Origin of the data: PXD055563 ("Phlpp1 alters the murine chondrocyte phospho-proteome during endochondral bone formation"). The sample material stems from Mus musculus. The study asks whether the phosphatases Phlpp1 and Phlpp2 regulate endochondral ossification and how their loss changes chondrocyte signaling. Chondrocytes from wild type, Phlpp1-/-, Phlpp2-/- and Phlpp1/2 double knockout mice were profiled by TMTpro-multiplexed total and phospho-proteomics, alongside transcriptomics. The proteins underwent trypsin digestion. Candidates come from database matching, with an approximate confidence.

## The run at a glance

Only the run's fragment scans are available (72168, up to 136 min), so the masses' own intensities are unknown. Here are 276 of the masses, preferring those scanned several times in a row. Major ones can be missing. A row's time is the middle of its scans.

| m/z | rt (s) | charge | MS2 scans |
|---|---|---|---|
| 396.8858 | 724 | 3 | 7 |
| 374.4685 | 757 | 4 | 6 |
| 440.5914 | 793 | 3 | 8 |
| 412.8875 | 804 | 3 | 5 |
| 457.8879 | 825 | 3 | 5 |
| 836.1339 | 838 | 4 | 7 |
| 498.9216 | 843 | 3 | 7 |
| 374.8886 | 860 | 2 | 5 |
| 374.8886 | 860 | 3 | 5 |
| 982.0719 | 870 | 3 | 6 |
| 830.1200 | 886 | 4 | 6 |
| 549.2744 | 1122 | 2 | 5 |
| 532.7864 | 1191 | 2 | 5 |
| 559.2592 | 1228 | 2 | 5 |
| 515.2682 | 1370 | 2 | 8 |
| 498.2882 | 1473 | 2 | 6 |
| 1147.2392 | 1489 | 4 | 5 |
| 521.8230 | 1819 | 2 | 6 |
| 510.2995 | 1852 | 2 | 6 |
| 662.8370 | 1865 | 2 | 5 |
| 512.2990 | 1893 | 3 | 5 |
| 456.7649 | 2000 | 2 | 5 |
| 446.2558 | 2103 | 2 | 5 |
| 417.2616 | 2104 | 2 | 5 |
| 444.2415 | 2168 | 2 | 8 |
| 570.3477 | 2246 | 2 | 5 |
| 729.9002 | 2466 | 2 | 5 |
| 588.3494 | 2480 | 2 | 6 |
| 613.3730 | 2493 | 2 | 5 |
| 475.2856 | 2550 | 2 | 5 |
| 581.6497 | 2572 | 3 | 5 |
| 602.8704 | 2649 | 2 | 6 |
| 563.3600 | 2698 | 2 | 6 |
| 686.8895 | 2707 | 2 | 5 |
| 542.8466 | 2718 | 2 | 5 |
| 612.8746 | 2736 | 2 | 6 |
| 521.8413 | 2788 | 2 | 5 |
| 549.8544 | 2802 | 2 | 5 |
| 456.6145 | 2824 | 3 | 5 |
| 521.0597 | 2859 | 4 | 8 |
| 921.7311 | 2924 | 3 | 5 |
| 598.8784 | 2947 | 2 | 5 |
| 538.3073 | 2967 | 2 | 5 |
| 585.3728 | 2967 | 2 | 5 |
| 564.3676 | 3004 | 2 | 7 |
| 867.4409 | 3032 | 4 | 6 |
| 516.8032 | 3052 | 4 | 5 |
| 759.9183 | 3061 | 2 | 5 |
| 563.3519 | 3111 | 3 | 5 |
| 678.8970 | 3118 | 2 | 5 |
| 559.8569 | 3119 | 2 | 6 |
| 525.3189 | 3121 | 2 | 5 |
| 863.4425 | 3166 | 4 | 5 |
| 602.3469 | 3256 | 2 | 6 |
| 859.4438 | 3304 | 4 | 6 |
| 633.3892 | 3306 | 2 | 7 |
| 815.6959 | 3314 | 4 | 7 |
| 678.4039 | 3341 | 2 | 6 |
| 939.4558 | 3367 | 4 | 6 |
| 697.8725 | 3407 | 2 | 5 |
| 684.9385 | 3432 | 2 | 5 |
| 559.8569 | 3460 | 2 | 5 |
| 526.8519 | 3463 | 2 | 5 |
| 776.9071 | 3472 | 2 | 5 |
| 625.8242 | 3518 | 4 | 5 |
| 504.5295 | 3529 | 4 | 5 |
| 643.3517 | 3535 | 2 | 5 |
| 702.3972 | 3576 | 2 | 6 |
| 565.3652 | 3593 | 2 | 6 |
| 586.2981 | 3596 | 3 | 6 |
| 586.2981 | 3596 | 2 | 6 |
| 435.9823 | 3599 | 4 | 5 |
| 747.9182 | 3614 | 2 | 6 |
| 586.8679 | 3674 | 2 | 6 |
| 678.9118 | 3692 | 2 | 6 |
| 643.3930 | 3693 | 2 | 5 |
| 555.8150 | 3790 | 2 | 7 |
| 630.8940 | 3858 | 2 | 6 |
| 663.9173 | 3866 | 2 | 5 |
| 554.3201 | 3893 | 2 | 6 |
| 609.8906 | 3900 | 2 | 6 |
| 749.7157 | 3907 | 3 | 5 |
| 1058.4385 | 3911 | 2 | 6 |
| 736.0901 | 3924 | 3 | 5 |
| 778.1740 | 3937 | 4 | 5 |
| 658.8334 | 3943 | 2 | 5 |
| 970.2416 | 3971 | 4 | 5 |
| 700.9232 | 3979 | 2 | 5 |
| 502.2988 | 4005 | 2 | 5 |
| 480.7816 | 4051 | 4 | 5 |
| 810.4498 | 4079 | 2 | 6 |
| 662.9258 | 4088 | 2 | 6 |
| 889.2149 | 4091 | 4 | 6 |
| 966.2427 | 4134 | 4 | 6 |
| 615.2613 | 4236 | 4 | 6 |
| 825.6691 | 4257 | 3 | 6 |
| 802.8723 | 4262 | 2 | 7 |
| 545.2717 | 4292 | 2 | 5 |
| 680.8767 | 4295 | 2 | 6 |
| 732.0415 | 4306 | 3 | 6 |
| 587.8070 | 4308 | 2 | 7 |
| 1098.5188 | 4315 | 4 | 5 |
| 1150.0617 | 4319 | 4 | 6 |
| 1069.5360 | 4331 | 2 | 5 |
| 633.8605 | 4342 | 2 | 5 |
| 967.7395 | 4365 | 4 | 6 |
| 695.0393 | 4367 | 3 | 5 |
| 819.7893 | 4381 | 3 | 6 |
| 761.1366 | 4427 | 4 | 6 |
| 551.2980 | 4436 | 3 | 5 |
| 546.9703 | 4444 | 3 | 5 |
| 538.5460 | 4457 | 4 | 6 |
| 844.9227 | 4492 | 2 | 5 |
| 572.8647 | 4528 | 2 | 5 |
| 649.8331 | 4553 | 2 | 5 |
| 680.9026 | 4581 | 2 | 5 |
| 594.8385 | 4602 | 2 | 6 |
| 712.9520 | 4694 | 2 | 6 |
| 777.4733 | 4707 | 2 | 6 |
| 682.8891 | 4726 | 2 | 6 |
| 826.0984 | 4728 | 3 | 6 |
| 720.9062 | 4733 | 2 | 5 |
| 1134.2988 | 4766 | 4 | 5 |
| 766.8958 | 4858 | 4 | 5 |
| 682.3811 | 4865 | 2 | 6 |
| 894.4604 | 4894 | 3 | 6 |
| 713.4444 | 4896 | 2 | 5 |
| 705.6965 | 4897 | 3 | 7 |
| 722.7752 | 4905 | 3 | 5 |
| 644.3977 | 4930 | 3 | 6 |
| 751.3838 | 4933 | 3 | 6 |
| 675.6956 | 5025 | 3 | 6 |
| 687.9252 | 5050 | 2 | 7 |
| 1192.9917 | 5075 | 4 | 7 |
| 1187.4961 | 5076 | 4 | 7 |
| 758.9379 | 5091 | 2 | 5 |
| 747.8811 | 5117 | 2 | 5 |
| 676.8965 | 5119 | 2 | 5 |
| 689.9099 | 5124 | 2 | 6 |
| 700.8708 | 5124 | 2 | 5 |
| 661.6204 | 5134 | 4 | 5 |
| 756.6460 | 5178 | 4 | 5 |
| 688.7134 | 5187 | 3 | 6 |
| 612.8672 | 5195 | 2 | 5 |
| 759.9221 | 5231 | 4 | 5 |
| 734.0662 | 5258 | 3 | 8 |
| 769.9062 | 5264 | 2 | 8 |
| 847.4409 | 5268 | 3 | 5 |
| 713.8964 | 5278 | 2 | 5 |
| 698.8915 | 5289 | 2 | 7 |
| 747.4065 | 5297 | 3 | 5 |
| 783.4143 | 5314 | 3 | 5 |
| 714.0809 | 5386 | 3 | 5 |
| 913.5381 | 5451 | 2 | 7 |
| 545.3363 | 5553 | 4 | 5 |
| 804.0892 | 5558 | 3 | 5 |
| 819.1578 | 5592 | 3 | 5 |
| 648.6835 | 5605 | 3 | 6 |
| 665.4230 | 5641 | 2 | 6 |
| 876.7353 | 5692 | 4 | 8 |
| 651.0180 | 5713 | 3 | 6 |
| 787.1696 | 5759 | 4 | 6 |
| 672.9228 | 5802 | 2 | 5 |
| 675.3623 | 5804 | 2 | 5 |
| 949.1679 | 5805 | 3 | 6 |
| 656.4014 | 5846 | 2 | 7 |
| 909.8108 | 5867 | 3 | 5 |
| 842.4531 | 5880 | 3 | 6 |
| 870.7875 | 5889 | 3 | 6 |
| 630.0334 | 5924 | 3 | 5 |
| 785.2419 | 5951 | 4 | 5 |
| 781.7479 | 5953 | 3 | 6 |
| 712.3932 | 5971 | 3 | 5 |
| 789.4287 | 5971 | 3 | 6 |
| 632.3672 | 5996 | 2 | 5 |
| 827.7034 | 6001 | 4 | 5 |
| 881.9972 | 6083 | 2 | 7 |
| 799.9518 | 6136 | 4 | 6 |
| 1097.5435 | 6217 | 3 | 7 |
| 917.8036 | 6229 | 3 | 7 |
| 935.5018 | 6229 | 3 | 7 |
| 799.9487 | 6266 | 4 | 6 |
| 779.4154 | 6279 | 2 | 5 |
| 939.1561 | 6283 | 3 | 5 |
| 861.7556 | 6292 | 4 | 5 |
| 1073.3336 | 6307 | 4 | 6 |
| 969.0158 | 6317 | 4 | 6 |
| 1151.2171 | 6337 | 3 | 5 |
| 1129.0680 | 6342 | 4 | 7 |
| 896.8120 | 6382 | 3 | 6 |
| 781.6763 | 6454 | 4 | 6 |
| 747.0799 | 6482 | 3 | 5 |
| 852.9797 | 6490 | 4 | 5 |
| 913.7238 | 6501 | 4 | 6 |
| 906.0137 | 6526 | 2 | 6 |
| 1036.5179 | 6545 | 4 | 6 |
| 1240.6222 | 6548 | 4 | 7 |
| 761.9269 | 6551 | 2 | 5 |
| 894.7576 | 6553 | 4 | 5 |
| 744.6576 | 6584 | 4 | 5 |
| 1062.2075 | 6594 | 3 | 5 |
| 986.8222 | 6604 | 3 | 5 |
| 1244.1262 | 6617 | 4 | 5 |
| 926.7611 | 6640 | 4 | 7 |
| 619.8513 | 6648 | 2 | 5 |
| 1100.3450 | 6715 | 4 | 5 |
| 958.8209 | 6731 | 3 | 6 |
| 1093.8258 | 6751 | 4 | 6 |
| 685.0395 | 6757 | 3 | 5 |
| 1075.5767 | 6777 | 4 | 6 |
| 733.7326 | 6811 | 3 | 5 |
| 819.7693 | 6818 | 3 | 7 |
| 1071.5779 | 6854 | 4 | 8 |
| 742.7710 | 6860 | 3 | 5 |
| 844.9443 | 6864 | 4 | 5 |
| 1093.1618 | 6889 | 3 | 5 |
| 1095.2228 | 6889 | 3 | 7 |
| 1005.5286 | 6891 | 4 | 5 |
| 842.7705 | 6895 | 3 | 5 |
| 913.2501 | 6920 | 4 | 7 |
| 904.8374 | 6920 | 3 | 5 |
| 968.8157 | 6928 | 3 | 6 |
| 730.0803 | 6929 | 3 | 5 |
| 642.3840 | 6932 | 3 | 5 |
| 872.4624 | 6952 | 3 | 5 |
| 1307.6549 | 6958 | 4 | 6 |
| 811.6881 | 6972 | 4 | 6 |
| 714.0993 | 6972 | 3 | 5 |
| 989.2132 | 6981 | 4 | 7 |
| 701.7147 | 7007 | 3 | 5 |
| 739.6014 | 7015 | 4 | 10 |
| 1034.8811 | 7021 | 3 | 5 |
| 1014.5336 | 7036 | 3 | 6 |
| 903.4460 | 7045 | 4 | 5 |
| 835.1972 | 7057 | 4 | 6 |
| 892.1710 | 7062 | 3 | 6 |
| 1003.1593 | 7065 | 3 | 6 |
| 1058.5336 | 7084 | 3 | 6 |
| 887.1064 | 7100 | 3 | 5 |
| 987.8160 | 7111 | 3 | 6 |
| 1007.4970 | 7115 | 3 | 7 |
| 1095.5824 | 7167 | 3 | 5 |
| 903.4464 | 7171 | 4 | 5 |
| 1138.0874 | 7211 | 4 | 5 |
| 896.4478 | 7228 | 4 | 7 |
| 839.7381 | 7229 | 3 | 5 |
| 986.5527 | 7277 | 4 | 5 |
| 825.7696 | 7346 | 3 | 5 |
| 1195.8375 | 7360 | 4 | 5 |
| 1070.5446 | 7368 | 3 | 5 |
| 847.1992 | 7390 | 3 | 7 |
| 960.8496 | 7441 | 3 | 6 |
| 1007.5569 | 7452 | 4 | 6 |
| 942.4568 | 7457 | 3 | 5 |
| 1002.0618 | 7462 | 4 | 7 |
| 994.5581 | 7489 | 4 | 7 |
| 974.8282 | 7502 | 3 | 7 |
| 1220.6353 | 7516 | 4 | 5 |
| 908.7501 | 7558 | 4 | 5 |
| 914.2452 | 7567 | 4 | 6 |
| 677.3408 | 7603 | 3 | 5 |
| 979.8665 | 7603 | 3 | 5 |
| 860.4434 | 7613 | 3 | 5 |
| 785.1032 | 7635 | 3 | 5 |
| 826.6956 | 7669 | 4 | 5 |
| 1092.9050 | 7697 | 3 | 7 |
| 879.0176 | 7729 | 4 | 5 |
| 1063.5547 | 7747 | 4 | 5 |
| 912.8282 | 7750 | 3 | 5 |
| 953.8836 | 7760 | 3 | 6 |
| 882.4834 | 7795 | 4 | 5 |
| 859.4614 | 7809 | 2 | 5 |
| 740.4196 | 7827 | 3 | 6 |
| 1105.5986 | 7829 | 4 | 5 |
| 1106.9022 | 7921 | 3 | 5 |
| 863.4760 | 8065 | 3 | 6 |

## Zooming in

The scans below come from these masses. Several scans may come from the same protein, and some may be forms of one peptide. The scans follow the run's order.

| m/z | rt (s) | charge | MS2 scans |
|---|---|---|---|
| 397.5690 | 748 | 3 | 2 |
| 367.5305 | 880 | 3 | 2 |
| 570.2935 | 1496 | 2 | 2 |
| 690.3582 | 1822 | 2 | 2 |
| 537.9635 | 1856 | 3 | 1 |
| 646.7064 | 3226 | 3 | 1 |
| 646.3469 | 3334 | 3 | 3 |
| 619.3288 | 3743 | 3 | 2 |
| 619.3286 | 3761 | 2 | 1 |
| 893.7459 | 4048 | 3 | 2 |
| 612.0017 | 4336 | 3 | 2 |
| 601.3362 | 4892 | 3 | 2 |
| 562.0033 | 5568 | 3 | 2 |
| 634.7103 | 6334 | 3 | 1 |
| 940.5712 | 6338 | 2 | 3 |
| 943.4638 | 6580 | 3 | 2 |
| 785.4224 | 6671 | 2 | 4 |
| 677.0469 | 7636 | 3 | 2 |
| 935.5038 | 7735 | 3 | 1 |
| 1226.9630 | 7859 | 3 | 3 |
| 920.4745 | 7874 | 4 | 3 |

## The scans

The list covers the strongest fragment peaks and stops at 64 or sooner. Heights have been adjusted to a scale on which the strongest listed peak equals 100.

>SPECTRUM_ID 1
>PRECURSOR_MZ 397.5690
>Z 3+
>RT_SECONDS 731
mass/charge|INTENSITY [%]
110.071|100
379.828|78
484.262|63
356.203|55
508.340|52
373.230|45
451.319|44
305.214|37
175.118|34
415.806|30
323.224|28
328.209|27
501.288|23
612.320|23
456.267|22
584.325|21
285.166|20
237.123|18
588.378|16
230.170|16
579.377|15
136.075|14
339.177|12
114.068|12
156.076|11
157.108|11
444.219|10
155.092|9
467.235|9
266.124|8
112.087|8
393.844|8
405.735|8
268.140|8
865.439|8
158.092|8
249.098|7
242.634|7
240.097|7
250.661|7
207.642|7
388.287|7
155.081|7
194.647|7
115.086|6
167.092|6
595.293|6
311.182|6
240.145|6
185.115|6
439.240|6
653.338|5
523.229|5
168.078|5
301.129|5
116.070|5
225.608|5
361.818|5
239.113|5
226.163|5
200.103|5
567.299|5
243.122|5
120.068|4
Proposed peptide: RQAQQAGK(tmtpro) - 99%
Source protein: Enhancer of rudimentary homolog (Erh, P84089)
Interpreted peaks:
m/z 112.087: imm(R-NH3)
m/z 226.163: y(1)(2+)
m/z 242.634: b(4)(2+)
m/z 268.140: b(2)-NH3
m/z 285.166: b(2)
m/z 305.214: cleaved tag
m/z 328.209: a(3)
m/z 339.177: b(3)-NH3
m/z 356.203: b(3)
m/z 451.319: y(1)
m/z 456.267: a(4)
m/z 467.235: b(4)-NH3
m/z 484.262: b(4)
m/z 508.340: y(2)
m/z 579.377: y(3)
m/z 584.325: a(5)
m/z 595.293: b(5)-NH3
m/z 612.320: b(5)

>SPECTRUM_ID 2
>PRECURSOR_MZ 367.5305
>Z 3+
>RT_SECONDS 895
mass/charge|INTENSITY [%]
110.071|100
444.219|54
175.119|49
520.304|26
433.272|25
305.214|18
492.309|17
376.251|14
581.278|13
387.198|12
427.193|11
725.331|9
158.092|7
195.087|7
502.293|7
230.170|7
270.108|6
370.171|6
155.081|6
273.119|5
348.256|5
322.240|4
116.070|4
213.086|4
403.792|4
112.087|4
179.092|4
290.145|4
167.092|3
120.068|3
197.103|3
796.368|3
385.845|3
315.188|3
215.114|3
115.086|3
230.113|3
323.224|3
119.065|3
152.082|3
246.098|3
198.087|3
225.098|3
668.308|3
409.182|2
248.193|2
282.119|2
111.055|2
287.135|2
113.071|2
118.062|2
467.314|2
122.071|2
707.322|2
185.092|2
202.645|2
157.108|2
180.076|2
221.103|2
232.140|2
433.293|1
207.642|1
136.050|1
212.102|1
Proposed peptide: (tmtpro)-AGSHGPDR - 99%
Source protein: Cytospin-B (Specc1, Q5SXY1)
Interpreted peaks:
m/z 110.071: imm(H)
m/z 112.087: imm(R-NH3)
m/z 155.081: internal-GP
m/z 157.108: y(1)-H2O
m/z 158.092: y(1)-NH3
m/z 167.092: internal-HG-CO
m/z 175.119: y(1)
m/z 185.092: internal-PD-CO
m/z 195.087: internal-HG
m/z 197.103: internal-SH-CO
m/z 213.086: internal-PD
m/z 225.098: internal-SH
m/z 270.108: internal-GPD
m/z 273.119: y(2)-NH3
m/z 282.119: internal-GSH
m/z 290.145: y(2)
m/z 305.214: cleaved tag
m/z 348.256: a(1)
m/z 370.171: y(3)-NH3
m/z 376.251: b(1)
m/z 387.198: y(3)
m/z 427.193: y(4)-NH3
m/z 433.272: b(2)
m/z 444.219: y(4)
m/z 492.309: a(3)
m/z 502.293: b(3)-H2O
m/z 520.304: b(3)
m/z 581.278: y(5)
m/z 668.308: y(6)
m/z 707.322: y(7)-H2O
m/z 725.331: y(7)

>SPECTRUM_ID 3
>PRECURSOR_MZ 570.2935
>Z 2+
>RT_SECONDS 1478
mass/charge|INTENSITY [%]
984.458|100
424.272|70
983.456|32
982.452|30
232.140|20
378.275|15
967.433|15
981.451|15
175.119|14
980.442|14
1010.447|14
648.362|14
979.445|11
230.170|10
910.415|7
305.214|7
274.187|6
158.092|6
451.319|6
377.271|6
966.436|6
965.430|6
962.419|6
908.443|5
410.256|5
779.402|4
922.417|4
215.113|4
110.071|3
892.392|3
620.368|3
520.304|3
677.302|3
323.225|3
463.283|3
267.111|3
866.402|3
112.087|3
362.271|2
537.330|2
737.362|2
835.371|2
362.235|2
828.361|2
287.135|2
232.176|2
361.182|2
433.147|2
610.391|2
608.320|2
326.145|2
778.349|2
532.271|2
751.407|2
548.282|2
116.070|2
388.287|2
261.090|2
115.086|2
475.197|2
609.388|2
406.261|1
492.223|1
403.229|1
Proposed peptide: (tmtpro)-GTGQMEGR - 99%
Source protein: Ras GTPase-activating protein-binding protein 2 (G3bp2, P97379)
Interpreted peaks:
m/z 112.087: imm(R-NH3)
m/z 158.092: y(1)-NH3
m/z 175.119: y(1)
m/z 215.113: y(2)-NH3
m/z 232.140: y(2)
m/z 305.214: cleaved tag
m/z 361.182: y(3)
m/z 362.235: b(1)
m/z 463.283: b(2)
m/z 475.197: y(4)-NH3
m/z 492.223: y(4)
m/z 520.304: b(3)
m/z 620.368: a(4)
m/z 648.362: b(4)
m/z 677.302: y(6)
m/z 751.407: a(5)
m/z 778.349: y(7)
m/z 779.402: b(5)
m/z 908.443: b(6)

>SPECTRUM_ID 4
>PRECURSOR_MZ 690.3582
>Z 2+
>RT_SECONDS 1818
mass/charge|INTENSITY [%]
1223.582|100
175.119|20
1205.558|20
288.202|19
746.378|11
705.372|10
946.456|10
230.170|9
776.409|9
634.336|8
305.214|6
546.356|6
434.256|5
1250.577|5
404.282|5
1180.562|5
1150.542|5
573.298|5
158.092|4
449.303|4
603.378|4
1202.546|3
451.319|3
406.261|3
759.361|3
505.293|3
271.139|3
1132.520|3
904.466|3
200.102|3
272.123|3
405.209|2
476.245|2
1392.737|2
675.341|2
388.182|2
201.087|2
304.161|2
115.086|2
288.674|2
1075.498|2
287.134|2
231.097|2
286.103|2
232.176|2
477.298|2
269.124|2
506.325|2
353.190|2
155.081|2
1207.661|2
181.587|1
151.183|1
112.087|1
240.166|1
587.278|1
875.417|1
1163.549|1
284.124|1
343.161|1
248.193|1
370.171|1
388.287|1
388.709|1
Proposed peptide: (tmtpro)-EAEAAQATER - 99%
Source protein: Programmed cell death 7 (Pdcd7, Q3U2X6)
Interpreted peaks:
m/z 112.087: imm(R-NH3)
m/z 158.092: y(1)-NH3
m/z 175.119: y(1)
m/z 271.139: internal-AAQ
m/z 272.123: internal-AEA
m/z 287.134: y(2)-NH3
m/z 304.161: y(2)
m/z 305.214: cleaved tag
m/z 343.161: internal-AEAA
m/z 388.182: y(3)-NH3
m/z 405.209: y(3)
m/z 406.261: a(1)
m/z 434.256: b(1)
m/z 476.245: y(4)
m/z 477.298: a(2)
m/z 505.293: b(2)
m/z 587.278: y(5)-NH3
m/z 634.336: b(3)
m/z 675.341: y(6)
m/z 705.372: b(4)
m/z 746.378: y(7)
m/z 776.409: b(5)
m/z 875.417: y(8)
m/z 904.466: b(6)
m/z 946.456: y(9)

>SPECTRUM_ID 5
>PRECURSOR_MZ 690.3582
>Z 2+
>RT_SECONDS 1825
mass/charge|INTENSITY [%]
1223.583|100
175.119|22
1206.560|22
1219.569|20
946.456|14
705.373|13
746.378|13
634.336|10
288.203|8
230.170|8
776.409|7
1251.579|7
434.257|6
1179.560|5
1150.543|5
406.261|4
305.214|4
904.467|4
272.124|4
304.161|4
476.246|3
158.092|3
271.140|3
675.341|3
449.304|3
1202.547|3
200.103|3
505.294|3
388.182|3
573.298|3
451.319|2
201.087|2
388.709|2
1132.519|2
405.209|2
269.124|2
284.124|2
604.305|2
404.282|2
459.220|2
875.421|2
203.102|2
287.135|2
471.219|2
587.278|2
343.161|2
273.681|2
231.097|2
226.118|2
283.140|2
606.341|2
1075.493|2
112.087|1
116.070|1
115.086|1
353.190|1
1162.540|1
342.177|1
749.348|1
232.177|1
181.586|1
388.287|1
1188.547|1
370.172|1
The same precursor as scan 4 and at about the same time. The peaks in common include scan 4's y(1), y(2), y(3), y(4), y(6), y(7), y(8) and y(9).
Proposed peptide: (tmtpro)-EAEAAQATER - 99%
Source protein: Programmed cell death 7 (Pdcd7, Q3U2X6)
Interpreted peaks:
m/z 112.087: imm(R-NH3)
m/z 158.092: y(1)-NH3
m/z 175.119: y(1)
m/z 271.140: internal-AAQ
m/z 272.124: internal-AEA
m/z 287.135: y(2)-NH3
m/z 304.161: y(2)
m/z 305.214: cleaved tag
m/z 342.177: internal-AAQA
m/z 343.161: internal-AEAA
m/z 388.182: y(3)-NH3
m/z 405.209: y(3)
m/z 406.261: a(1)
m/z 434.257: b(1)
m/z 459.220: y(4)-NH3
m/z 476.246: y(4)
m/z 505.294: b(2)
m/z 587.278: y(5)-NH3
m/z 604.305: y(5)
m/z 606.341: a(3)
m/z 634.336: b(3)
m/z 675.341: y(6)
m/z 705.373: b(4)
m/z 746.378: y(7)
m/z 776.409: b(5)
m/z 875.421: y(8)
m/z 904.467: b(6)
m/z 946.456: y(9)

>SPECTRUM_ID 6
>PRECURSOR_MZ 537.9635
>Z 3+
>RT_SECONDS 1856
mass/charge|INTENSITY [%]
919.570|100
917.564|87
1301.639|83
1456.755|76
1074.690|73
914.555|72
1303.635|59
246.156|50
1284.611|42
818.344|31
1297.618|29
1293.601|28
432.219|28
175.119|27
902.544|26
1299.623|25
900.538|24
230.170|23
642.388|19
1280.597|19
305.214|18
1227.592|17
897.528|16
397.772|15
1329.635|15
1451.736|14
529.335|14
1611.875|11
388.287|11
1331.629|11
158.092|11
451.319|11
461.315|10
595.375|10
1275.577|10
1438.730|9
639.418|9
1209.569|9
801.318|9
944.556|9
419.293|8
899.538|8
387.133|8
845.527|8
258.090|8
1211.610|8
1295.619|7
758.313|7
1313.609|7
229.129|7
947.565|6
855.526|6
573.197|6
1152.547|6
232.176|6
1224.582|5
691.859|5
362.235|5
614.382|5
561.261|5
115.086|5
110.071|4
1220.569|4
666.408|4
Proposed peptide: (tmtpro)-GK(tmtpro)PC(cam)EGEAR - 90%
Source protein: Thrombospondin-1 (Thbs1, P35441)
Interpreted peaks:
m/z 158.092: y(1)-NH3
m/z 175.119: y(1)
m/z 229.129: y(2)-NH3
m/z 246.156: y(2)
m/z 305.214: cleaved tag
m/z 362.235: b(1)
m/z 397.772: b(2)(2+)
m/z 432.219: y(4)
m/z 561.261: y(5)
m/z 801.318: y(7)-NH3
m/z 818.344: y(7)
m/z 1611.875: precursor

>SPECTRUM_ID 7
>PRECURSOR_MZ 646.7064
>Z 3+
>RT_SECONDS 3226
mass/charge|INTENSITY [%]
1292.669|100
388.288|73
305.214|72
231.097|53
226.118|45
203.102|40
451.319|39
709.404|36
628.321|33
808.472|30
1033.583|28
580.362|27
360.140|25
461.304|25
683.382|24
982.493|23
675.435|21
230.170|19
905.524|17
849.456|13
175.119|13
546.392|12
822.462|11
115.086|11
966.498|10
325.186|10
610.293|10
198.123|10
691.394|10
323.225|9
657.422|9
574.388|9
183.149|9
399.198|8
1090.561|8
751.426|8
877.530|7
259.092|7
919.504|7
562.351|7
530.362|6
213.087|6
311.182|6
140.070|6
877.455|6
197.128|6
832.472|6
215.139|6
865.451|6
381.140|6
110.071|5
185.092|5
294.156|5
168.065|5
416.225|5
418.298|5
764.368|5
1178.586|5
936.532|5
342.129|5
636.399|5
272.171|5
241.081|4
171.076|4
Proposed peptide: TEELK(tmtpro)PQVEEK(tmtpro) - 99%
Source protein: Ras GTPase-activating protein-binding protein 2 (G3bp2, P97379)
Interpreted peaks:
m/z 203.102: a(2)
m/z 213.087: b(2)-H2O
m/z 231.097: b(2)
m/z 305.214: cleaved tag
m/z 325.186: internal-PQV
m/z 342.129: b(3)-H2O
m/z 360.140: b(3)
m/z 451.319: y(1)
m/z 562.351: y(2)-H2O
m/z 580.362: y(2)
m/z 657.422: internal-ELK(tmtpro)-H2O
m/z 675.435: internal-ELK(tmtpro)
m/z 691.394: y(3)-H2O
m/z 709.404: y(3)
m/z 808.472: y(4)
m/z 877.530: a(5)
m/z 905.524: b(5)
m/z 919.504: y(5)-NH3
m/z 936.532: y(5)
m/z 1033.583: y(6)

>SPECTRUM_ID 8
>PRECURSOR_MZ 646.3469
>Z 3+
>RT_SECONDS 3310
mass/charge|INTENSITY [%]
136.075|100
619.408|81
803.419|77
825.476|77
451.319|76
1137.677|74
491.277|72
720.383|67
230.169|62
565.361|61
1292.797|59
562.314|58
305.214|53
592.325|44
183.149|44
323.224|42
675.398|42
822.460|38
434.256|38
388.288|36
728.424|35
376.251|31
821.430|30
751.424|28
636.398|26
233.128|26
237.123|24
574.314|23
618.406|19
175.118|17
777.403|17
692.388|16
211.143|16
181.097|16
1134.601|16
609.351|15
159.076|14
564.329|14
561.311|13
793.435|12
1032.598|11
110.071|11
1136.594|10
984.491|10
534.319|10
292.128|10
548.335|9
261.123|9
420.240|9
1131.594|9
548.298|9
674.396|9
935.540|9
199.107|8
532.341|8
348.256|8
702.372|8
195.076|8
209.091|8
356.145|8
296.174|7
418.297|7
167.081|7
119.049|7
Proposed peptide: (tmtpro)-ADTQTYQPYNK(tmtpro) - 99%
Source protein: Enhancer of rudimentary homolog (Erh, P84089)
Interpreted peaks:
m/z 136.075: imm(Y)
m/z 233.128: internal-PY-CO
m/z 261.123: internal-PY
m/z 292.128: internal-YQ
m/z 305.214: cleaved tag
m/z 348.256: a(1)
m/z 376.251: b(1)
m/z 451.319: y(1)
m/z 491.277: b(2)
m/z 548.335: y(2)-NH3
m/z 564.329: a(3)
m/z 565.361: y(2)
m/z 574.314: b(3)-H2O
m/z 592.325: b(3)
m/z 692.388: a(4)
m/z 702.372: b(4)-H2O
m/z 720.383: b(4)
m/z 728.424: y(3)
m/z 793.435: a(5)
m/z 803.419: b(5)-H2O
m/z 821.430: b(5)
m/z 825.476: y(4)
m/z 984.491: b(6)

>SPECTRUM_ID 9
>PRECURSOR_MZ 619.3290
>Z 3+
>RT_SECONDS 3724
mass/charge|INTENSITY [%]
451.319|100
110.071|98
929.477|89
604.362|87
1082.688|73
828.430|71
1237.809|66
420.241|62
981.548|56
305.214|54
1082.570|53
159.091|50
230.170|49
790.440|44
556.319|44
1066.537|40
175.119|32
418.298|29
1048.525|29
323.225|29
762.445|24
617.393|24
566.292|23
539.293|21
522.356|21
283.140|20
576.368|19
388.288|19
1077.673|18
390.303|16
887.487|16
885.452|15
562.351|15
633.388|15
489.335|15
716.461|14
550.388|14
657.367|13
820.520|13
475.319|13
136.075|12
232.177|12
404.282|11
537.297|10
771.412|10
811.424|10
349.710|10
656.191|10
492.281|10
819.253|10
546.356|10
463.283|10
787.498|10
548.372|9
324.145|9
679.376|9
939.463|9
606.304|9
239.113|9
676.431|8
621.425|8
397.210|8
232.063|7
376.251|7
Proposed peptide: (tmtpro)-N(deam)ALWHTGNTPGQVR - 99%
Source protein: Thrombospondin-1 (Thbs1, P35441)
Interpreted peaks:
m/z 110.071: imm(H)
m/z 159.091: imm(W)
m/z 175.119: y(1)
m/z 239.113: internal-HT
m/z 283.140: internal-PGQ
m/z 305.214: cleaved tag
m/z 324.145: internal-WH
m/z 420.241: b(1)
m/z 463.283: a(2)
m/z 539.293: y(5)-NH3
m/z 556.319: y(5)
m/z 576.368: a(3)
m/z 604.362: b(3)
m/z 657.367: y(6)
m/z 762.445: a(4)
m/z 771.412: y(7)
m/z 790.440: b(4)
m/z 828.430: y(8)
m/z 929.477: y(9)
m/z 1048.525: y(10)-H2O
m/z 1066.537: y(10)

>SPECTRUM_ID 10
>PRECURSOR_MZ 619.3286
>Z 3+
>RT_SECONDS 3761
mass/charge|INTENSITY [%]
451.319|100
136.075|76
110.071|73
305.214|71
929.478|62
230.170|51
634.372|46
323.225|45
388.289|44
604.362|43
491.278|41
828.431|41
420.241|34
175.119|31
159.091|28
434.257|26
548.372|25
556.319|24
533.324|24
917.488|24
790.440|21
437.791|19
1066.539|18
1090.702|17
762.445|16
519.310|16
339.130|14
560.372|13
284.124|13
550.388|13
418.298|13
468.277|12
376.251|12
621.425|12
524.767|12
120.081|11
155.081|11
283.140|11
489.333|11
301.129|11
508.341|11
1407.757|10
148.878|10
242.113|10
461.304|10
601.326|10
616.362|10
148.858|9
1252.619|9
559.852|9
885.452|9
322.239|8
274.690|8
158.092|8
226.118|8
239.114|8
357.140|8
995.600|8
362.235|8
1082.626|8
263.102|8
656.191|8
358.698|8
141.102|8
Same precursor as scan 9. Shared peaks include scan 9's b(1), b(3), b(4), y(1), y(5), y(8), y(9) and y(10).
Proposed peptide: (tmtpro)-N(deam)ALWHTGNTPGQVR - 99%
Source protein: Thrombospondin-1 (Thbs1, P35441)
Interpreted peaks:
m/z 110.071: imm(H)
m/z 158.092: y(1)-NH3
m/z 159.091: imm(W)
m/z 175.119: y(1)
m/z 283.140: internal-PGQ
m/z 305.214: cleaved tag
m/z 420.241: b(1)
m/z 491.278: b(2)
m/z 524.767: y(10)-H2O(2+)
m/z 556.319: y(5)
m/z 604.362: b(3)
m/z 762.445: a(4)
m/z 790.440: b(4)
m/z 828.431: y(8)
m/z 929.478: y(9)
m/z 1066.539: y(10)
m/z 1252.619: y(11)

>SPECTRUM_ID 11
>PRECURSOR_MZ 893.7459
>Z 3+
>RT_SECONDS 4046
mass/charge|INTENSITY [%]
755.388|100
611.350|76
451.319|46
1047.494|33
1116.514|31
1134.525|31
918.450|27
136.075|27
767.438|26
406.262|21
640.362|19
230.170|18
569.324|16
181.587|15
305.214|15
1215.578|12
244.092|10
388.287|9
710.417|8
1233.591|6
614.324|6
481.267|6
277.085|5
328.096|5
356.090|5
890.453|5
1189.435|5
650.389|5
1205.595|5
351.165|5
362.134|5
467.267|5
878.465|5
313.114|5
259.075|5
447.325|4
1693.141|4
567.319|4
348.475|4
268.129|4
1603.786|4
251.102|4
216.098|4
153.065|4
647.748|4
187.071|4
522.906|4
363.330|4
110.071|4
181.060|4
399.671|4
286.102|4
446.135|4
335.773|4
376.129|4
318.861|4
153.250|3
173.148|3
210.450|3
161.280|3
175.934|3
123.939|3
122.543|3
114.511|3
Proposed peptide: (tmtpro)-TYADYESVNEC(cam)M(ox)EGVC(cam)K(tmtpro) - 99%
Source protein: Enhancer of rudimentary homolog (Erh, P84089)
Interpreted peaks:
m/z 136.075: imm(Y)
m/z 187.071: internal-AD
m/z 216.098: internal-NE-CO
m/z 244.092: internal-NE
m/z 259.075: internal-M(ox)E-H2O
m/z 277.085: internal-M(ox)E
m/z 305.214: cleaved tag
m/z 406.262: b(1)
m/z 451.319: y(1)
m/z 569.324: b(2)
m/z 611.350: y(2)
m/z 640.362: b(3)
m/z 710.417: y(3)
m/z 755.388: b(4)
m/z 767.438: y(4)
m/z 878.465: y(5)-H2O
m/z 890.453: a(5)
m/z 918.450: b(5)
m/z 1047.494: b(6)
m/z 1116.514: b(7)-H2O
m/z 1134.525: b(7)
m/z 1205.595: a(8)
m/z 1215.578: b(8)-H2O
m/z 1233.591: b(8)

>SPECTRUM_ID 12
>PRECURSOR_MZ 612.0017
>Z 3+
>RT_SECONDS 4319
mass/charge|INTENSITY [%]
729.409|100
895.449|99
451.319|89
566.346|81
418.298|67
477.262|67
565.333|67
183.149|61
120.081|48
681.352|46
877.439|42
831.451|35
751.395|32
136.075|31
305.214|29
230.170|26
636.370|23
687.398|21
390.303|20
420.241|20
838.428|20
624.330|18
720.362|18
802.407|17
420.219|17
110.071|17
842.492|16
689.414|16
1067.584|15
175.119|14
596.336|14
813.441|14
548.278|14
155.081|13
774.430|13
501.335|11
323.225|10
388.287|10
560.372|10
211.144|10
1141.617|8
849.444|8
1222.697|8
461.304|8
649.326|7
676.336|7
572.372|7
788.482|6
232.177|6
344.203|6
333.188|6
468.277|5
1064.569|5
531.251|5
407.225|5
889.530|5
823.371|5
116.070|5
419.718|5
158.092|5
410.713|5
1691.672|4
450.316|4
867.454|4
Proposed peptide: (tmtpro)-IM(ox)ADSGPIYDK(tmtpro) - 99%
Source protein: Thrombospondin-1 (Thbs1, P35441)
Interpreted peaks:
m/z 136.075: imm(Y)
m/z 155.081: internal-GP
m/z 183.149: internal-PI-CO
m/z 211.144: internal-PI
m/z 305.214: cleaved tag
m/z 390.303: a(1)
m/z 418.298: b(1)
m/z 451.319: y(1)
m/z 501.335: b(2)-CH4SO
m/z 565.333: b(2)
m/z 566.346: y(2)
m/z 572.372: b(3)-CH4SO
m/z 636.370: b(3)
m/z 687.398: b(4)-CH4SO
m/z 729.409: y(3)
m/z 751.395: b(4)
m/z 774.430: b(5)-CH4SO
m/z 831.451: b(6)-CH4SO
m/z 838.428: b(5)
m/z 842.492: y(4)
m/z 867.454: a(6)
m/z 877.439: b(6)-H2O
m/z 895.449: b(6)

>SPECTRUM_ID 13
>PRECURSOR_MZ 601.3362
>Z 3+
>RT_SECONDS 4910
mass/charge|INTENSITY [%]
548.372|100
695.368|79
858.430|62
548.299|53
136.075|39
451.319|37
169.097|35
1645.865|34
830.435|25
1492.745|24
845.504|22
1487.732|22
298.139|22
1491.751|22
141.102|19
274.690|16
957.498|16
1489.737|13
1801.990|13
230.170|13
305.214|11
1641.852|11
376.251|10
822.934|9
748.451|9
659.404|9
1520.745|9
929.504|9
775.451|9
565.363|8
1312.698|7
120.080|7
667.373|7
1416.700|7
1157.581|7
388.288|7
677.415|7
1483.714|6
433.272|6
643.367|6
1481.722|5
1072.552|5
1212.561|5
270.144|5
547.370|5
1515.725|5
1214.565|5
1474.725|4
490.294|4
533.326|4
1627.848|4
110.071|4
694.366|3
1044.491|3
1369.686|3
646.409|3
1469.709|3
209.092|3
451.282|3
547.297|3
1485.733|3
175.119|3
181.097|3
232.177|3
Proposed peptide: (tmtpro)-AGN(deam)FYVPAEPK(tmtpro) - 99%
Source protein: Large ribosomal subunit protein uL30 (Rpl7, P14148)
Interpreted peaks:
m/z 120.080: imm(F)
m/z 136.075: imm(Y)
m/z 141.102: internal-PA-CO
m/z 169.097: internal-PA
m/z 274.690: y(2)(2+)
m/z 298.139: internal-PAE
m/z 305.214: cleaved tag
m/z 376.251: b(1)
m/z 433.272: b(2)
m/z 451.319: y(1)
m/z 548.299: b(3)
m/z 548.372: y(2)
m/z 659.404: y(3)-H2O
m/z 667.373: a(4)
m/z 677.415: y(3)
m/z 695.368: b(4)
m/z 748.451: y(4)
m/z 830.435: a(5)
m/z 845.504: y(5)
m/z 858.430: b(5)
m/z 929.504: a(6)
m/z 957.498: b(6)
m/z 1801.990: precursor

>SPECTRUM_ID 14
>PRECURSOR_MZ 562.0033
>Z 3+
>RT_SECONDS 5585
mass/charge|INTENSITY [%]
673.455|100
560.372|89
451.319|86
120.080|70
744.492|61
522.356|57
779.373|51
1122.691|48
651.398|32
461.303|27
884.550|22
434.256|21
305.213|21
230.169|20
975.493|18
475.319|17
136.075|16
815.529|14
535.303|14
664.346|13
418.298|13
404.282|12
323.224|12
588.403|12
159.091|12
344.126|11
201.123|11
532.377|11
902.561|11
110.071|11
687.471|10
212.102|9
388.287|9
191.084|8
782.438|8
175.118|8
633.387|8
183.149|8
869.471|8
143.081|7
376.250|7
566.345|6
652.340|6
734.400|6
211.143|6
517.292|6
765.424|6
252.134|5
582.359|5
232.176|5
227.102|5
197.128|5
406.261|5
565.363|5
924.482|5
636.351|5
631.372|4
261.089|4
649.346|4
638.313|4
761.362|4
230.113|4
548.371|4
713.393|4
Proposed peptide: (tmtpro)-VGVLAASMEAK(tmtpro) - 99%
Source protein: LIM domain and actin-binding protein 1 (Lima1, Q9ERG0)
Interpreted peaks:
m/z 143.081: internal-AA
m/z 212.102: internal-AAS-H2O
m/z 230.113: internal-AAS
m/z 261.089: internal-ME
m/z 305.213: cleaved tag
m/z 404.282: b(1)
m/z 451.319: y(1)
m/z 461.303: b(2)
m/z 522.356: y(2)
m/z 532.377: a(3)
m/z 560.372: b(3)
m/z 633.387: y(3)-H2O
m/z 651.398: y(3)
m/z 673.455: b(4)
m/z 744.492: b(5)
m/z 782.438: y(4)
m/z 815.529: b(6)
m/z 869.471: y(5)
m/z 884.550: b(7)-H2O
m/z 902.561: b(7)

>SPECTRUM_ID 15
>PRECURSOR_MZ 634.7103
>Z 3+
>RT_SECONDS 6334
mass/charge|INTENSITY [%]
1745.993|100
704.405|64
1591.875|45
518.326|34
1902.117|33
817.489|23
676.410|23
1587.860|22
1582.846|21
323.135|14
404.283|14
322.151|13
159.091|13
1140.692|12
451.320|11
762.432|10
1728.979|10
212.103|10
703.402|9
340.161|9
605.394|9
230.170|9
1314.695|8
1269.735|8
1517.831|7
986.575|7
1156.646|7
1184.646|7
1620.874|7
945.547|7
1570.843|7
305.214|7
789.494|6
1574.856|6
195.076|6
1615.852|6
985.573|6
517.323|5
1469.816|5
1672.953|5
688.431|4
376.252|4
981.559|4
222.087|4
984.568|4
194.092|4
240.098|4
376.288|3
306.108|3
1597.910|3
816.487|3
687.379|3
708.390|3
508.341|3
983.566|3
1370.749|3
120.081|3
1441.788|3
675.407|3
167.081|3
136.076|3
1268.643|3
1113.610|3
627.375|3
Proposed peptide: not identified

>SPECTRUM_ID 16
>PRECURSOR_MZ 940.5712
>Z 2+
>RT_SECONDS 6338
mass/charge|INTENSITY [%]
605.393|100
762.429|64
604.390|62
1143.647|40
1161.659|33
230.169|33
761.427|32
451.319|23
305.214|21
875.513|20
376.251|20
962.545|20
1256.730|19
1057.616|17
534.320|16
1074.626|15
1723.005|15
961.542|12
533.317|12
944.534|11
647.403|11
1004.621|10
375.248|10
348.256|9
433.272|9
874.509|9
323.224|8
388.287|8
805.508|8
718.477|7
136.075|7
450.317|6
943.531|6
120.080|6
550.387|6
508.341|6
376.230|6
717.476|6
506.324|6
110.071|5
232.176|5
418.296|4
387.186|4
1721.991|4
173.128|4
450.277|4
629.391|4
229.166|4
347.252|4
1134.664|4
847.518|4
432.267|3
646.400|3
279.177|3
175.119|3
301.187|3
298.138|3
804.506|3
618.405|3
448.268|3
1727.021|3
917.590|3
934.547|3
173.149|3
Proposed peptide: (tmtpro)-AGTLDLSLSLPGK(tmtpro) - 99%
Source protein: Thrombospondin-1 (Thbs1, P35441)
Interpreted peaks:
m/z 305.214: cleaved tag
m/z 348.256: a(1)
m/z 376.251: b(1)
m/z 387.186: internal-GTLD
m/z 433.272: b(2)
m/z 451.319: y(1)
m/z 506.324: a(3)
m/z 508.341: y(2)
m/z 534.320: b(3)
m/z 605.393: y(3)
m/z 629.391: b(4)-H2O
m/z 647.403: b(4)
m/z 718.477: y(4)
m/z 762.429: b(5)
m/z 805.508: y(5)
m/z 847.518: a(6)
m/z 875.513: b(6)
m/z 934.547: a(7)
m/z 944.534: b(7)-H2O
m/z 962.545: b(7)
m/z 1057.616: b(8)-H2O

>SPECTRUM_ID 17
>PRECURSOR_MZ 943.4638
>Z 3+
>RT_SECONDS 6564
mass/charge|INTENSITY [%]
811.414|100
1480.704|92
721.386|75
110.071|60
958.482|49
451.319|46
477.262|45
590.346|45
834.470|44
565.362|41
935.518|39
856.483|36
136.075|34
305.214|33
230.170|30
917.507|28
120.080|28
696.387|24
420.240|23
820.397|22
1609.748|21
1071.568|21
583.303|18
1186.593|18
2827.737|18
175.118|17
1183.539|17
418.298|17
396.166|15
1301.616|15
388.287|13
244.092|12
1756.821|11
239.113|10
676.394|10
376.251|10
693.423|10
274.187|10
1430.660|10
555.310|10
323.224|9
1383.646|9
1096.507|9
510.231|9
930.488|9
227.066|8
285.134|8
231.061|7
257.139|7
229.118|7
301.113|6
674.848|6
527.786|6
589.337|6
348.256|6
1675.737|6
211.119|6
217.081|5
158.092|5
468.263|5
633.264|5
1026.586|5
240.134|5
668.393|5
Proposed peptide: (tmtpro)-GDIMITHFEPSISFEGLC(cam)SEVR - 90%
Source protein: Protein kinase C iota type (Prkci, Q62074)
Interpreted peaks:
m/z 110.071: imm(H)
m/z 120.080: imm(F)
m/z 158.092: y(1)-NH3
m/z 175.118: y(1)
m/z 211.119: internal-TH-CO
m/z 217.081: internal-SE
m/z 229.118: internal-DI
m/z 239.113: internal-TH
m/z 257.139: internal-HF-CO
m/z 274.187: y(2)
m/z 285.134: internal-HF
m/z 305.214: cleaved tag
m/z 477.262: b(2)
m/z 527.786: b(7)-H2O(2+)
m/z 590.346: b(3)
m/z 633.264: y(5)-NH3
m/z 674.848: b(9)(2+)
m/z 721.386: b(4)
m/z 820.397: y(7)
m/z 834.470: b(5)
m/z 917.507: b(6)-H2O
m/z 935.518: b(6)
m/z 1096.507: y(9)
m/z 1183.539: y(10)
m/z 1383.646: y(12)
m/z 1480.704: y(13)
m/z 1609.748: y(14)
m/z 1756.821: y(15)
Probable second peptide in the scan: (tmtpro)-DYLDFLDDEEDQGIYQNK(tmtpro) [z=3] - y(1) 451.319, y(2) 565.362, b(2) 583.303, y(3) 693.423, b(3) 696.387, b(4) 811.414, y(4) 856.483, b(5) 958.482, y(6) 1026.586, b(6) 1071.568, b(7) 1186.593, b(8) 1301.616, b(9) 1430.660

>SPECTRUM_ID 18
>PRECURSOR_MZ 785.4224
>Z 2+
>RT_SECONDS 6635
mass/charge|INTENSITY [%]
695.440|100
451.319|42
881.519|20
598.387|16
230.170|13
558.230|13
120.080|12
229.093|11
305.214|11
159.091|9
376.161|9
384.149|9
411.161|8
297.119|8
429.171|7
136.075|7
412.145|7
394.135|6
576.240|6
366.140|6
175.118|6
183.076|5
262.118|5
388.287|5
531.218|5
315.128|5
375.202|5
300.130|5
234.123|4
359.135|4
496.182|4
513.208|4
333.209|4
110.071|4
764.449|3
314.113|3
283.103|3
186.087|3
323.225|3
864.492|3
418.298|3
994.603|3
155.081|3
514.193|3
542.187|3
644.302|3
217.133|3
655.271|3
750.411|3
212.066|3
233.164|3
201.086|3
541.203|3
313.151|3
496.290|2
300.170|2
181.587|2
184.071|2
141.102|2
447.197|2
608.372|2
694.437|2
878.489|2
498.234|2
Proposed peptide: EANNFLWPFK(tmtpro) - 99%
Source protein: Large ribosomal subunit protein uL30 (Rpl7, P14148)
Interpreted peaks:
m/z 120.080: imm(F)
m/z 159.091: imm(W)
m/z 183.076: b(2)-H2O
m/z 186.087: internal-AN
m/z 201.086: b(2)
m/z 229.093: internal-NN
m/z 234.123: internal-NF-CO
m/z 262.118: internal-NF
m/z 297.119: b(3)-H2O
m/z 300.130: internal-ANN
m/z 300.170: internal-LW
m/z 305.214: cleaved tag
m/z 315.128: b(3)
m/z 375.202: internal-NFL
m/z 376.161: internal-NNF
m/z 411.161: b(4)-H2O
m/z 412.145: b(4)-NH3
m/z 429.171: b(4)
m/z 447.197: internal-ANNF
m/z 451.319: y(1)
m/z 558.230: b(5)-H2O
m/z 576.240: b(5)
m/z 598.387: y(2)
m/z 695.440: y(3)
m/z 864.492: y(4)-NH3
m/z 881.519: y(4)
m/z 994.603: y(5)

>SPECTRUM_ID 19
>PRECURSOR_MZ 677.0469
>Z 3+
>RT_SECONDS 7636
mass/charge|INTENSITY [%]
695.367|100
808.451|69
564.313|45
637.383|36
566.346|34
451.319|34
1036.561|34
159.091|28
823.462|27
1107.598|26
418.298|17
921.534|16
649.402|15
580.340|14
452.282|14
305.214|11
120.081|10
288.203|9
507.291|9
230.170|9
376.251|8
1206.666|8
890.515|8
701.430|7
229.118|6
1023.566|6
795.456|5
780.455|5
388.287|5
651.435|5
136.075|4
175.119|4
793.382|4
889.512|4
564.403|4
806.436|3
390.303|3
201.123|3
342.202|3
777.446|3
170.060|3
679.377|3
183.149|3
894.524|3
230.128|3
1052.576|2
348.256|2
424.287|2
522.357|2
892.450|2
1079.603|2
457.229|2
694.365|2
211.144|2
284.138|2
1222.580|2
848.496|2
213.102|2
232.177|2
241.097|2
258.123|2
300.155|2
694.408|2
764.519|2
Proposed peptide: (tmtpro)-FQDLLDAVWADK(tmtpro) - 99%
Source protein: Thrombospondin-1 (Thbs1, P35441)
Interpreted peaks:
m/z 120.081: imm(F)
m/z 159.091: imm(W)
m/z 201.123: internal-DL-CO
m/z 229.118: internal-DL
m/z 230.128: internal-WA-CO
m/z 258.123: internal-WA
m/z 300.155: internal-LDA
m/z 305.214: cleaved tag
m/z 342.202: internal-DLL
m/z 424.287: a(1)
m/z 451.319: y(1)
m/z 452.282: b(1)
m/z 457.229: internal-DLLD
m/z 566.346: y(2)
m/z 580.340: b(2)
m/z 637.383: y(3)
m/z 695.367: b(3)
m/z 780.455: a(4)
m/z 806.436: y(4)-NH3
m/z 808.451: b(4)
m/z 823.462: y(4)
m/z 921.534: b(5)
m/z 1036.561: b(6)
m/z 1079.603: a(7)
m/z 1107.598: b(7)
m/z 1206.666: b(8)

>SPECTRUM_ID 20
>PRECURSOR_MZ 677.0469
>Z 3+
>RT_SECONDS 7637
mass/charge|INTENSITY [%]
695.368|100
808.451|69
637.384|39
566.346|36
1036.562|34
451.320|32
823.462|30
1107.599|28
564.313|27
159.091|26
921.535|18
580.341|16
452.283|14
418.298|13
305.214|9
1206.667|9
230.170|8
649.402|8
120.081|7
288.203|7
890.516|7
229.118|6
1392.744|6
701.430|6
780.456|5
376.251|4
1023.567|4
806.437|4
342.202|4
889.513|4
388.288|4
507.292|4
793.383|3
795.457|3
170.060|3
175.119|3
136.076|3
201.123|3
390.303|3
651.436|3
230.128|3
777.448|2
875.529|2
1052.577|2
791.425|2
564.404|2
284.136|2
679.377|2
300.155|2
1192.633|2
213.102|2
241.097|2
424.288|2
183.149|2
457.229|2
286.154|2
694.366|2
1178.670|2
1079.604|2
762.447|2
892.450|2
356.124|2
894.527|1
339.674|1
The same precursor as scan 19 and at about the same time. The peaks in common include scan 19's b(5), b(6), b(7), b(8), y(1), y(2), y(3) and y(4).
Proposed peptide: (tmtpro)-FQDLLDAVWADK(tmtpro) - 99%
Source protein: Thrombospondin-1 (Thbs1, P35441)
Interpreted peaks:
m/z 120.081: imm(F)
m/z 159.091: imm(W)
m/z 201.123: internal-DL-CO
m/z 229.118: internal-DL
m/z 286.154: internal-VW
m/z 300.155: internal-LDA
m/z 305.214: cleaved tag
m/z 342.202: internal-DLL
m/z 424.288: a(1)
m/z 451.320: y(1)
m/z 452.283: b(1)
m/z 457.229: internal-DLLD
m/z 566.346: y(2)
m/z 580.341: b(2)
m/z 637.384: y(3)
m/z 695.368: b(3)
m/z 780.456: a(4)
m/z 791.425: b(4)-NH3
m/z 806.437: y(4)-NH3
m/z 808.451: b(4)
m/z 823.462: y(4)
m/z 921.535: b(5)
m/z 1036.562: b(6)
m/z 1079.604: a(7)
m/z 1107.599: b(7)
m/z 1178.670: a(8)
m/z 1206.667: b(8)
m/z 1392.744: b(9)

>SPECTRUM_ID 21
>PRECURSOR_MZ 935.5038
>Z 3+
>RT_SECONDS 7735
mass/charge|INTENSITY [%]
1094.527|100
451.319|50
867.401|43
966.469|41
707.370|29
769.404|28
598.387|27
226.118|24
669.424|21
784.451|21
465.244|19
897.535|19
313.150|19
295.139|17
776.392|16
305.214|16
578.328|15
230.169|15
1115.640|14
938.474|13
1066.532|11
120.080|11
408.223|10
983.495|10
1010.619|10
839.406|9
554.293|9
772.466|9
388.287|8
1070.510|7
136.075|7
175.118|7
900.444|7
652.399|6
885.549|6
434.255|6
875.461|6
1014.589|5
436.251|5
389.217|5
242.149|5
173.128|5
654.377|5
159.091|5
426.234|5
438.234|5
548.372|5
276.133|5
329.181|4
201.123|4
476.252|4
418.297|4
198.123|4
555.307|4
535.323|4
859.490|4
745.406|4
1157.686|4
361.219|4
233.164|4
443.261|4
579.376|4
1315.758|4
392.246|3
Proposed peptide: (tmtpro)-C(cam)IEC(cam)VQPQSLQFIIDAFK(tmtpro) - 99%
Source protein: Pumilio homolog 2 (Pum2, Q80U58) (or a close relative)
Interpreted peaks:
m/z 120.080: imm(F)
m/z 173.128: internal-SL-CO
m/z 198.123: internal-QP-CO
m/z 201.123: internal-SL
m/z 226.118: internal-QP
m/z 242.149: internal-LQ
m/z 276.133: internal-QF
m/z 295.139: internal-PQS-H2O
m/z 305.214: cleaved tag
m/z 313.150: internal-PQS
m/z 329.181: internal-QSL
m/z 389.217: internal-LQF
m/z 426.234: internal-PQSL
m/z 451.319: y(1)
m/z 465.244: b(1)
m/z 476.252: internal-SLQF
m/z 554.293: internal-PQSLQ
m/z 578.328: b(2)
m/z 598.387: y(2)
m/z 652.399: y(3)-NH3
m/z 669.424: y(3)
m/z 707.370: b(3)
m/z 784.451: y(4)
m/z 839.406: a(4)
m/z 867.401: b(4)
m/z 897.535: y(5)
m/z 938.474: a(5)
m/z 966.469: b(5)
m/z 1010.619: y(6)
m/z 1066.532: a(6)
m/z 1094.527: b(6)
m/z 1157.686: y(7)

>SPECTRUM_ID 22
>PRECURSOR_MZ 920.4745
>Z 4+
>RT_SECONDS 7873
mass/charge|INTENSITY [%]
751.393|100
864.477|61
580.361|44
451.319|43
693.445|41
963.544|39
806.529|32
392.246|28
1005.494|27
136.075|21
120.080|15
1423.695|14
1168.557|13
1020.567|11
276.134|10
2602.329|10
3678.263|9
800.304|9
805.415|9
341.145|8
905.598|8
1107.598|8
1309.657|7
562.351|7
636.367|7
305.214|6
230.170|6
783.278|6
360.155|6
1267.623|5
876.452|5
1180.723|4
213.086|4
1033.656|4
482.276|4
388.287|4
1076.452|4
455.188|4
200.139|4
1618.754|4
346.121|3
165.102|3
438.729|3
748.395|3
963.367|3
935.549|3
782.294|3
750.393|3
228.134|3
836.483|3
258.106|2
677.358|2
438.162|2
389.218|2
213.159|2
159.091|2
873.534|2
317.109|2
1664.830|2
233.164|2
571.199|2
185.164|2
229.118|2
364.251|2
Proposed peptide: (tmtpro)-SPFDIVGSSDNPDQNTEDYLFQVILEK(tmtpro) - 99%
Source protein: Protein kinase C iota type (Prkci, Q62074)
Interpreted peaks:
m/z 120.080: imm(F)
m/z 136.075: imm(Y)
m/z 185.164: internal-IV-CO
m/z 200.139: internal-QV-CO
m/z 213.086: internal-PD
m/z 213.159: internal-IV
m/z 228.134: internal-QV
m/z 229.118: internal-DI
m/z 276.134: internal-FQ
m/z 305.214: cleaved tag
m/z 317.109: internal-SDN
m/z 341.145: internal-PDQ
m/z 360.155: internal-PFD
m/z 364.251: a(1)
m/z 389.218: internal-LFQ
m/z 392.246: b(1)
m/z 451.319: y(1)
m/z 455.188: internal-NPDQ
m/z 562.351: y(2)-H2O
m/z 580.361: y(2)
m/z 636.367: b(3)
m/z 693.445: y(3)
m/z 751.393: b(4)
m/z 806.529: y(4)
m/z 836.483: a(5)
m/z 864.477: b(5)
m/z 905.598: y(5)
m/z 935.549: a(6)
m/z 963.544: b(6)
m/z 1020.567: b(7)
m/z 1033.656: y(6)
m/z 1107.598: b(8)
m/z 1180.723: y(7)
m/z 1309.657: b(10)
m/z 1423.695: b(11)
m/z 1618.754: b(13)-NH3

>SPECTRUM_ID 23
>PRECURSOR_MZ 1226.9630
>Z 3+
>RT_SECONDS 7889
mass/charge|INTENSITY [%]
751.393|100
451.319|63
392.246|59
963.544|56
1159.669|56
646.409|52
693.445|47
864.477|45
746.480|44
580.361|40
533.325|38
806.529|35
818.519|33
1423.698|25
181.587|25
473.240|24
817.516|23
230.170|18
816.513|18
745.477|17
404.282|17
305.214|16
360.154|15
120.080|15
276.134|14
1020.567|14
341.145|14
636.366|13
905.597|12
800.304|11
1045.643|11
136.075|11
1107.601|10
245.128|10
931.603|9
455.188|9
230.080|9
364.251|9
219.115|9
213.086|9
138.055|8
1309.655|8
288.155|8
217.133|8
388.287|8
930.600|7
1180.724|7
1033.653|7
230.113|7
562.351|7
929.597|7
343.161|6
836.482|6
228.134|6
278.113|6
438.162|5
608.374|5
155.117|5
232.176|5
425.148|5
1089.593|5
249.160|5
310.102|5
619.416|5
Same neutral mass as scan 22, at another charge and at about the same time. Recurring here: that scan's b(11), y(1), y(2), y(3), y(4), y(5), y(6) and y(7).
Proposed peptide: (tmtpro)-SPFDIVGSSDNPDQNTEDYLFQVILEK(tmtpro) - 99%
Source protein: Protein kinase C iota type (Prkci, Q62074)
Interpreted peaks:
m/z 120.080: imm(F)
m/z 136.075: imm(Y)
m/z 213.086: internal-PD
m/z 217.133: internal-PF-CO
m/z 228.134: internal-QV
m/z 245.128: internal-PF
m/z 276.134: internal-FQ
m/z 305.214: cleaved tag
m/z 341.145: internal-PDQ
m/z 360.154: internal-PFD
m/z 364.251: a(1)
m/z 392.246: b(1)
m/z 451.319: y(1)
m/z 455.188: internal-NPDQ
m/z 473.240: internal-PFDI
m/z 562.351: y(2)-H2O
m/z 580.361: y(2)
m/z 608.374: a(3)
m/z 636.366: b(3)
m/z 693.445: y(3)
m/z 751.393: b(4)
m/z 806.529: y(4)
m/z 836.482: a(5)
m/z 864.477: b(5)
m/z 905.597: y(5)
m/z 963.544: b(6)
m/z 1020.567: b(7)
m/z 1033.653: y(6)
m/z 1089.593: b(8)-H2O
m/z 1107.601: b(8)
m/z 1180.724: y(7)
m/z 1309.655: b(10)
m/z 1423.698: b(11)

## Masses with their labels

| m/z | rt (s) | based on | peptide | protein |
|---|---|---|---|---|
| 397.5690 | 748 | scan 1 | RQAQQAGK(tmtpro) | Erh |
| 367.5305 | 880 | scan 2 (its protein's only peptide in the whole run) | (tmtpro)-AGSHGPDR | Specc1 (rests on one peptide) |
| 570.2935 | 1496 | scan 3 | (tmtpro)-GTGQMEGR | G3bp2 |
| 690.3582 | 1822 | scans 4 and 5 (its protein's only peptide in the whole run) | (tmtpro)-EAEAAQATER | Pdcd7 (rests on one peptide) |
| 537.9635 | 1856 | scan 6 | (tmtpro)-GK(tmtpro)PC(cam)EGEAR | Thbs1 |
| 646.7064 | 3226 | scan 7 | TEELK(tmtpro)PQVEEK(tmtpro) | G3bp2 |
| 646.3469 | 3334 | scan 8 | (tmtpro)-ADTQTYQPYNK(tmtpro) | Erh |
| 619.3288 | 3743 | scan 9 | (tmtpro)-N(deam)ALWHTGNTPGQVR | Thbs1 |
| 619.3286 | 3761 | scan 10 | (tmtpro)-N(deam)ALWHTGNTPGQVR | Thbs1 |
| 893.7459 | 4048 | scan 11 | (tmtpro)-TYADYESVNEC(cam)M(ox)EGVC(cam)K(tmtpro) | Erh |
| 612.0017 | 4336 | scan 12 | (tmtpro)-IM(ox)ADSGPIYDK(tmtpro) | Thbs1 |
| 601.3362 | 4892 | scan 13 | (tmtpro)-AGN(deam)FYVPAEPK(tmtpro) | Rpl7 |
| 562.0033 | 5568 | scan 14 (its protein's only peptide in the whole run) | (tmtpro)-VGVLAASMEAK(tmtpro) | Lima1 (rests on one peptide) |
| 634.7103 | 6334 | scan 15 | no label | - |
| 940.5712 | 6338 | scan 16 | (tmtpro)-AGTLDLSLSLPGK(tmtpro) | Thbs1 |
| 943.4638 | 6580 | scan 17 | (tmtpro)-GDIMITHFEPSISFEGLC(cam)SEVR | Prkci |
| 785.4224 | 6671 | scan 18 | EANNFLWPFK(tmtpro) | Rpl7 |
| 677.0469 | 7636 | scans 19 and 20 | (tmtpro)-FQDLLDAVWADK(tmtpro) | Thbs1 |
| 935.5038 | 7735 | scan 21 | (tmtpro)-C(cam)IEC(cam)VQPQSLQFIIDAFK(tmtpro) | Pum2 (or a close relative) |
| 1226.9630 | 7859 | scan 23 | (tmtpro)-SPFDIVGSSDNPDQNTEDYLFQVILEK(tmtpro) | Prkci |
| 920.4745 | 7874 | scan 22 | (tmtpro)-SPFDIVGSSDNPDQNTEDYLFQVILEK(tmtpro) | Prkci |

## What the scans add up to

- Scans 1, 8 and 11: 3 peptides of Enhancer of rudimentary homolog (Erh, P84089). These scans cover residues 18-34, 74-84 and 97-104 of its 104 residues.
- Scans 3 and 7: 2 peptides of Ras GTPase-activating protein-binding protein 2 (G3bp2, P97379). These scans cover residues 206-216 and 469-476 of its 482 residues.
- Scans 6, 9, 10, 12, 16, 19 and 20: 5 peptides of Thrombospondin-1 (Thbs1, P35441). These scans cover residues 75-86, 125-137, 471-479, 1078-1091 and 1131-1141 of its 1170 residues.
- Scans 13 and 18: 2 peptides of Large ribosomal subunit protein uL30 (Rpl7, P14148). These scans cover residues 100-110 and 225-234 of its 270 residues.
- Scans 17, 22 and 23: 2 peptides of Protein kinase C iota type (Prkci, Q62074). These scans cover residues 34-55 and 450-476 of its 595 residues.